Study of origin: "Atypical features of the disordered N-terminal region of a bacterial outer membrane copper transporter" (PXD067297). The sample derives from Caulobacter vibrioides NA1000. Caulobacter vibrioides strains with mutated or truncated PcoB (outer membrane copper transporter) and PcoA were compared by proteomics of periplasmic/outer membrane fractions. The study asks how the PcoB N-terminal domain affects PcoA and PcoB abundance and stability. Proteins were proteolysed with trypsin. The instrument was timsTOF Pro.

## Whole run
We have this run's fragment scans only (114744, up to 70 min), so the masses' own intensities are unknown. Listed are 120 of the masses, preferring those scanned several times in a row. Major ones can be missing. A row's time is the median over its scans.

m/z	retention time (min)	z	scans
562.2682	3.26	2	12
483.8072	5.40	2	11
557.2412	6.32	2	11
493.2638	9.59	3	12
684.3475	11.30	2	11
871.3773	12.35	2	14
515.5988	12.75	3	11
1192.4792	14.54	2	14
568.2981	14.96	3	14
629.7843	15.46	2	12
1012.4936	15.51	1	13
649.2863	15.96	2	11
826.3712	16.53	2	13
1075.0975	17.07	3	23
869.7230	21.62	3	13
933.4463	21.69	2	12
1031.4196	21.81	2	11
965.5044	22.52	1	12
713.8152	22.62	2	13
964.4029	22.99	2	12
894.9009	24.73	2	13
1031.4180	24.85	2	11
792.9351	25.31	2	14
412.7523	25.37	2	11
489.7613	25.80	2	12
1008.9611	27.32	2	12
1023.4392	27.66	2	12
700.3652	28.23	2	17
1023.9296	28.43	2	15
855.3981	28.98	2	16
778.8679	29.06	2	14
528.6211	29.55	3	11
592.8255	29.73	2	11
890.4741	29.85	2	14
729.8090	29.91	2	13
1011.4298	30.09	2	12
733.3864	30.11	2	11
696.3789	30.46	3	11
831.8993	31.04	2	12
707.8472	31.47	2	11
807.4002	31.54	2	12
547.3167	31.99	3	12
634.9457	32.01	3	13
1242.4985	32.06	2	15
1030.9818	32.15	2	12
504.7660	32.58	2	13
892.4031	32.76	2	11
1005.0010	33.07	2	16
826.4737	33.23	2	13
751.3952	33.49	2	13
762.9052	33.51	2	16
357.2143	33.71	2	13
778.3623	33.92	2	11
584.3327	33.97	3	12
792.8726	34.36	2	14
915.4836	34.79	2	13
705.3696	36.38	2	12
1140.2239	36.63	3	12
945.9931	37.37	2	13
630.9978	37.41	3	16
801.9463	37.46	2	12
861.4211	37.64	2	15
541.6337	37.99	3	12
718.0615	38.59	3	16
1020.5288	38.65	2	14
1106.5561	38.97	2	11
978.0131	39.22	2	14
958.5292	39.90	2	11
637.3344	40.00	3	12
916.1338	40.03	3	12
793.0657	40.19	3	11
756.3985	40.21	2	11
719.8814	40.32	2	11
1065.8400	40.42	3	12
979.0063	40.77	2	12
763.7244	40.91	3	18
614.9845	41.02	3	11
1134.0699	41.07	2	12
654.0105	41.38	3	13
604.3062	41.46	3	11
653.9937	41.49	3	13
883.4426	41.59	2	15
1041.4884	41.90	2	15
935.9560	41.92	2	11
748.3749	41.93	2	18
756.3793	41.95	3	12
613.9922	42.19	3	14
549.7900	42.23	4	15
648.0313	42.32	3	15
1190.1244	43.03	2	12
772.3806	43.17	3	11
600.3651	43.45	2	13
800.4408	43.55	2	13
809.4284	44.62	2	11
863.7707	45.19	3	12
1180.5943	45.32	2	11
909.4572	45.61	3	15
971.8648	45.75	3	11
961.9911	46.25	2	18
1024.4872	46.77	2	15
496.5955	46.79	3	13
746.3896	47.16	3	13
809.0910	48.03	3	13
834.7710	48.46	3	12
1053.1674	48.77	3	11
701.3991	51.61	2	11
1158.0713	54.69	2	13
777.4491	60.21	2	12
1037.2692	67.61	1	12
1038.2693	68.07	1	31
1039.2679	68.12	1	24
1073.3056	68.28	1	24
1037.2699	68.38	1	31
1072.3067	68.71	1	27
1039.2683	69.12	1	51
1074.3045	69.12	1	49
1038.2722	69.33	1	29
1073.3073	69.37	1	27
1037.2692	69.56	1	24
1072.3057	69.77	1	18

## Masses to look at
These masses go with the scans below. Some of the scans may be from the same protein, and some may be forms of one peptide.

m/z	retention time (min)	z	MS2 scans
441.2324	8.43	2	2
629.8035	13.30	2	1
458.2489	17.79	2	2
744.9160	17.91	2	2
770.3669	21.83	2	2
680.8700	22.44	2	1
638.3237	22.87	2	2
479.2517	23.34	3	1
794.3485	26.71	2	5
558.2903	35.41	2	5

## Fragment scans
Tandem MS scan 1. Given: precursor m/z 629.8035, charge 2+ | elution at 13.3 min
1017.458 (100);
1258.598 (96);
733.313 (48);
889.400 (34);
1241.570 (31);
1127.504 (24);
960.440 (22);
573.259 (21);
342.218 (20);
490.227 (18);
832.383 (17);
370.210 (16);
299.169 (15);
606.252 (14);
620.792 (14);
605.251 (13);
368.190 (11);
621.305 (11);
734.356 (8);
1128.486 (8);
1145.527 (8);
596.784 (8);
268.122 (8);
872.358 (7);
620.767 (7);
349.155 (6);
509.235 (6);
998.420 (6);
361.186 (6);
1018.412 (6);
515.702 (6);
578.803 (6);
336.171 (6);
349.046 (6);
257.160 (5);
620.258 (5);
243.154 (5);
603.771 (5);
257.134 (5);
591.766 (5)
Matched peaks: [(361.186, "y_3 +DAR"), (490.227, "y_4 +E"), (605.251, "y_5 +D"), (733.313, "y_6 +Q"), (832.383, "y_7 +V"), (889.400, "y_8 +G"), (960.440, "y_9 +A"), (1017.458, "y_10 +G"), (509.235, "y_10++"), (1145.527, "y_11 +Q"), (573.259, "y_11++"), (299.169, "b_3 +LQG"), (370.210, "b_4 +A"), (872.358, "y_8-NH3"), (1127.504, "y_11-H2O"), (1128.486, "y_11-NH3"), (620.792, "precursor-H2O++"), (1258.598, "precursor")]
Candidate peptides:
1. LQGAGVQDEDAR, 99%
From: histidine kinase (narX, A0A0H3CCY4)

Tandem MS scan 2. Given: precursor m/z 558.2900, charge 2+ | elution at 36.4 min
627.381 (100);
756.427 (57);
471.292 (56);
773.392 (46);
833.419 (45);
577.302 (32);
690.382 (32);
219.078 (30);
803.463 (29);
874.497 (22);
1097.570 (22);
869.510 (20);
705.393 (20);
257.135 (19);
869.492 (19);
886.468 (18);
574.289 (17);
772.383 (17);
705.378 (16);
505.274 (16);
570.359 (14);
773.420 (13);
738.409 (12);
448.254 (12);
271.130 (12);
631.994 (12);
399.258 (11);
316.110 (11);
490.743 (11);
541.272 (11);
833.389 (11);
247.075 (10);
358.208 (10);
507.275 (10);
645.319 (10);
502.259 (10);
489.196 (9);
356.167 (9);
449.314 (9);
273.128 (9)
Matched peaks: [(358.208, "y_4"), (471.292, "y_5 +L"), (570.359, "y_6 +V"), (627.381, "y_7 +G"), (756.427, "y_8 +E"), (869.510, "y_9 +I"), (247.075, "b_2 +DM"), (489.196, "b_4 +IE"), (738.409, "y_8-H2O"), (219.078, "a_2")]
Candidate peptides:
1. DMIEGVLGPGK, 99%
From: Flagellar M-ring protein (fliF, Q04954)
Looks chimeric with: ELALLETTAR, charge 2, m/z 558.82; its peaks: y_4 448.254, y_6 690.382, y_7 803.463, y_8 874.497

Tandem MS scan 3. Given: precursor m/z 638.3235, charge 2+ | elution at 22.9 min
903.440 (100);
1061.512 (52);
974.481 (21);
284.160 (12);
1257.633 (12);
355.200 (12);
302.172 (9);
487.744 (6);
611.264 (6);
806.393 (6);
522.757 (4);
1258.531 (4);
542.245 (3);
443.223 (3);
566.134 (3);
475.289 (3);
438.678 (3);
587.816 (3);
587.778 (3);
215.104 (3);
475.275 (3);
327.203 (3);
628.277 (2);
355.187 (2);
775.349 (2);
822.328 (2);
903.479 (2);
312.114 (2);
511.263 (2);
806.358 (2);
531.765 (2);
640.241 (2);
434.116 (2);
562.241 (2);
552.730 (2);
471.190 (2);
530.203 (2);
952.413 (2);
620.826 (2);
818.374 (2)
Matched peaks: [(475.289, "y_5"), (806.393, "y_8 +SDE"), (903.440, "y_9 +P"), (974.481, "y_10 +A"), (487.744, "y_10++"), (1061.512, "y_11 +S"), (302.172, "b_3 +TLS"), (443.223, "y_9-H2O++"), (284.160, "b_3-H2O"), (355.200, "b_4-H2O")]
Candidate peptides:
1. TLSAPSDESLAGK, 90%
From: Flagellar M-ring protein (fliF, Q04954)

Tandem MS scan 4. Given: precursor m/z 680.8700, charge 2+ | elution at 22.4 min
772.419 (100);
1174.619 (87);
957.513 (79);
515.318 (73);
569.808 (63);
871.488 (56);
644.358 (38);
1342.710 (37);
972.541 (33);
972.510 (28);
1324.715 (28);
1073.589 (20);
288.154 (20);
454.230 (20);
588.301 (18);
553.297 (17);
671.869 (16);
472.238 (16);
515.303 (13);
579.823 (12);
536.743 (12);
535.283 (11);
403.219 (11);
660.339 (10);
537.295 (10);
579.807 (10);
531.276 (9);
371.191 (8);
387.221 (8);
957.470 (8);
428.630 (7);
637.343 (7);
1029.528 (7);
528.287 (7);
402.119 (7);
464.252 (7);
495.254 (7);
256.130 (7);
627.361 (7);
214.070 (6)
Matched peaks: [(515.318, "y_5"), (644.358, "y_6 +E"), (772.419, "y_7 +Q"), (871.488, "y_8 +V"), (972.541, "y_9 +T"), (1073.589, "y_10 +T"), (537.295, "y_10++"), (1174.619, "y_11 +T"), (637.343, "y_12++ +V"), (288.154, "b_3 +SVT"), (528.287, "y_10-H2O++"), (371.191, "b_4-H2O"), (472.238, "b_5-H2O"), (671.869, "precursor-H2O++"), (256.130, "internal-PGT"), (403.219, "internal-VTTT"), (454.230, "internal-VQEP")]
Candidate peptides:
1. SVTTTVQEPGTIK, 99%
From: Flagellar M-ring protein (fliF, Q04954)

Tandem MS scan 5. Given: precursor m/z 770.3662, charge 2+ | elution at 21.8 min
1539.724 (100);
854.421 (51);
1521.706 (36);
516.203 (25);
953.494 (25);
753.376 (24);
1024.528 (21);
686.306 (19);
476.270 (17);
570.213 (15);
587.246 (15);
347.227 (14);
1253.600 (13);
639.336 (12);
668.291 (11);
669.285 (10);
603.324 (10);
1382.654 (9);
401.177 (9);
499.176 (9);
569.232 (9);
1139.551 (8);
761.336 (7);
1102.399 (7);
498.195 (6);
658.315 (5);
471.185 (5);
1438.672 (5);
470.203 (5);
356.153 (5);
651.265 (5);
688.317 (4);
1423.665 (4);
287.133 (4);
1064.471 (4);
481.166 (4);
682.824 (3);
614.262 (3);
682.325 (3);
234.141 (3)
Matched peaks: [(234.141, "y_2 +SK"), (347.227, "y_3 +I"), (476.270, "y_4 +E"), (639.336, "y_5 +Y"), (753.376, "y_6 +N"), (854.421, "y_7 +T"), (953.494, "y_8 +V"), (1024.528, "y_9 +A"), (1139.551, "y_10 +D"), (1253.600, "y_11 +N"), (1438.672, "y_13 +GQ"), (287.133, "b_3 +TGQ"), (401.177, "b_4 +N"), (516.203, "b_5 +D"), (587.246, "b_6 +A"), (686.306, "b_7 +V"), (1064.471, "b_10 +TNY"), (682.325, "y_12-H2O++"), (682.824, "y_12-NH3++"), (498.195, "b_5-H2O"), (499.176, "b_5-NH3"), (569.232, "b_6-H2O"), (570.213, "b_6-NH3"), (668.291, "b_7-H2O"), (669.285, "b_7-NH3"), (658.315, "a_7"), (1539.724, "precursor")]
Candidate peptides:
1. TGQNDAVTNYEISK, 99%
From: Flagellar M-ring protein (fliF, Q04954)

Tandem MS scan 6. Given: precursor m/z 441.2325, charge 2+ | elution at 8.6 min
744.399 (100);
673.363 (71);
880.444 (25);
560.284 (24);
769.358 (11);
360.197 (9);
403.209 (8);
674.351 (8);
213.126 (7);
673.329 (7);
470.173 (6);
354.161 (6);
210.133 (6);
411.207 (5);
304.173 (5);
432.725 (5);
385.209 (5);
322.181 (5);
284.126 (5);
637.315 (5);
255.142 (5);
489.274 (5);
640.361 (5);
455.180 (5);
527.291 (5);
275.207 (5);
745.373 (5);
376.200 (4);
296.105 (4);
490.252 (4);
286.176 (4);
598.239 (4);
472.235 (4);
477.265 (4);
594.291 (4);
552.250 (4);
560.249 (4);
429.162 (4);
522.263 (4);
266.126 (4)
Matched peaks: [(360.197, "y_4"), (560.284, "y_6 +AE"), (673.363, "y_7 +L"), (744.399, "y_8 +A"), (522.263, "b_5"), (304.173, "b_3-H2O"), (432.725, "precursor-NH3++"), (385.209, "internal-ALAE")]
Candidate peptides:
1. HALAEAGGR, 99%
From: histidine kinase (narX, A0A0H3CCY4)

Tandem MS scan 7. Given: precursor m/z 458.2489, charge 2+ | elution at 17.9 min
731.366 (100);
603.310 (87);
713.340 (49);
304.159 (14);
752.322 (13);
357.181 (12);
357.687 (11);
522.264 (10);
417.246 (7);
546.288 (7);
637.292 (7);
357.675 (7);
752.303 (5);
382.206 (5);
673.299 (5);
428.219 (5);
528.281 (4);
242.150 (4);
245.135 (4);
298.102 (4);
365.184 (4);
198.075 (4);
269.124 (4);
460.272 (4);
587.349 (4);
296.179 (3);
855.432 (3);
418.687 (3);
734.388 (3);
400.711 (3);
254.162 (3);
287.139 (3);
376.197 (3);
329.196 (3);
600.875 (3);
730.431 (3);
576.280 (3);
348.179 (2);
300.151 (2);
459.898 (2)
Matched peaks: [(304.159, "y_2 +ER"), (417.246, "y_3 +L"), (546.288, "y_4 +E"), (603.310, "y_5 +G"), (731.366, "y_6 +Q"), (287.139, "y_2-NH3"), (528.281, "y_4-H2O"), (357.181, "y_6-H2O++"), (357.675, "y_6-NH3++"), (242.150, "internal-LQ")]
Candidate peptides:
1. ALQGELER, 99%
From: Flagellar M-ring protein (fliF, Q04954)

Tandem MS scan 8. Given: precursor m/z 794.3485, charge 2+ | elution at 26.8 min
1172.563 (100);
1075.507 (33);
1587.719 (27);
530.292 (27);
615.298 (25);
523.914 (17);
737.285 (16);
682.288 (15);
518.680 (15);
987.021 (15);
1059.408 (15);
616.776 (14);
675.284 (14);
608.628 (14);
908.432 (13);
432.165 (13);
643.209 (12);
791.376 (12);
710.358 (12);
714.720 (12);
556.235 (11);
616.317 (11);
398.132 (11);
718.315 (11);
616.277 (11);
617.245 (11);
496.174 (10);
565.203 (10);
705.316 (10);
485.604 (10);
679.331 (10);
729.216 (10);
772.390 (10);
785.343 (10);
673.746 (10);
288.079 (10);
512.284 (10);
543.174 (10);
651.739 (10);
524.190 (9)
Matched peaks: [(530.292, "y_5"), (1075.507, "y_10"), (1172.563, "y_11 +P"), (615.298, "y_12++ +G"), (679.331, "y_14++ +GA"), (288.079, "b_3 +DDG"), (512.284, "y_5-H2O"), (398.132, "b_5-H2O"), (785.343, "precursor-H2O++")]
Candidate peptides:
1. DDGAGPPADFDPAQSK, 90%
From: histidine kinase (narX, A0A0H3CCY4)

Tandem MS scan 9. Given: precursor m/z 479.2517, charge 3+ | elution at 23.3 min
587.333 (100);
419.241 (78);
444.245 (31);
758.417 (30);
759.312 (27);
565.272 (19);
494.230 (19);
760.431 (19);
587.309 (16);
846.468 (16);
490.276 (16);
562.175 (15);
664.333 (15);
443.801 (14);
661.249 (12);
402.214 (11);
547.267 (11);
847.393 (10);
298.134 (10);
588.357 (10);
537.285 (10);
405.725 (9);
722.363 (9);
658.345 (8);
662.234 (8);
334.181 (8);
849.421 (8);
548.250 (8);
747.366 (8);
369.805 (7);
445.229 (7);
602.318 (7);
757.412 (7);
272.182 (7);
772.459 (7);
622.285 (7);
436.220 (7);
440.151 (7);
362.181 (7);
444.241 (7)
Matched peaks: [(419.241, "y_3 +PFR"), (490.276, "y_4 +A"), (587.333, "y_5 +P"), (494.230, "b_4"), (565.272, "b_5 +A"), (664.333, "b_6 +V"), (849.421, "b_8 +GQ"), (402.214, "y_3-NH3"), (362.181, "b_3-H2O"), (547.267, "b_5-H2O"), (548.250, "b_5-NH3")]
Candidate peptides:
1. ELHNAVGQPAPFR, 99%
From: histidine kinase (narX, A0A0H3CCY4)

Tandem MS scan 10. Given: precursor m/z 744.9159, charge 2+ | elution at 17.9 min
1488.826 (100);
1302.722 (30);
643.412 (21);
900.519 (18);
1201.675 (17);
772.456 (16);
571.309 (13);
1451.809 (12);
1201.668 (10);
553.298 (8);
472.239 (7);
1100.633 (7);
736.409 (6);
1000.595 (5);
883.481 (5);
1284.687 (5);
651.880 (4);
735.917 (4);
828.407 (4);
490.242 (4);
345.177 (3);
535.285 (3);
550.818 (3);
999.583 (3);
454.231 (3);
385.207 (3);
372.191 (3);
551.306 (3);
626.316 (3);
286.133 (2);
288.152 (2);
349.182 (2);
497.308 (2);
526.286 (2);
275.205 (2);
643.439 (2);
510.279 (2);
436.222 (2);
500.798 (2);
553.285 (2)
Compared with scan 4, the neutral mass is about 128.09 Da heavier. Shared peaks include that scan's b_3. Moved by the same mass: scan 4's y_5 to 643.412 (y_6 here), y_6 to 772.456 (y_7 here), y_7 to 900.519 (y_8 here), y_8 to 999.583 (y_9 here), y_9 to 1100.633 (y_10 here).
Matched peaks: [(275.205, "y_2 +KK"), (643.412, "y_6"), (772.456, "y_7 +E"), (900.519, "y_8 +Q"), (999.583, "y_9 +V"), (1100.633, "y_10 +T"), (550.818, "y_10++"), (1201.675, "y_11 +T"), (1302.722, "y_12 +T"), (651.880, "y_12++"), (288.152, "b_3 +SVT"), (490.242, "b_5 +TT"), (883.481, "y_8-NH3"), (472.239, "b_5-H2O"), (571.309, "b_6-H2O"), (828.407, "b_8-H2O"), (735.917, "precursor-H2O++"), (736.409, "precursor-NH3++"), (1488.826, "precursor"), (454.231, "internal-VQEP"), (497.308, "internal-PGTIK")]
Candidate peptides:
1. SVTTTVQEPGTIKK, 99%
From: Flagellar M-ring protein (fliF, Q04954)

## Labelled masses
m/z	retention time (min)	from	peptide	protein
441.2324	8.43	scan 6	HALAEAGGR	narX
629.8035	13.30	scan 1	LQGAGVQDEDAR	narX
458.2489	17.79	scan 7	ALQGELER	fliF
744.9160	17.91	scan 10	SVTTTVQEPGTIKK	fliF
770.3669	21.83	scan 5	TGQNDAVTNYEISK	fliF
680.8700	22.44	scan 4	SVTTTVQEPGTIK	fliF
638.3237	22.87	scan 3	TLSAPSDESLAGK	fliF
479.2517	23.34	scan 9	ELHNAVGQPAPFR	narX
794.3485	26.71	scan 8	DDGAGPPADFDPAQSK	narX
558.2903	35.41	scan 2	DMIEGVLGPGK	fliF

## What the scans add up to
- Scans 1, 6, 8 and 9: 4 peptides of histidine kinase (narX, A0A0H3CCY4). These scans cover residues 154-174, 184-196 and 274-289 of its 327 residues.
- Scans 2, 3, 4, 5, 7 and 10: 6 peptides of Flagellar M-ring protein (fliF, Q04954). These scans cover residues 109-116, 192-204, 223-233 and 304-331 of its 536 residues.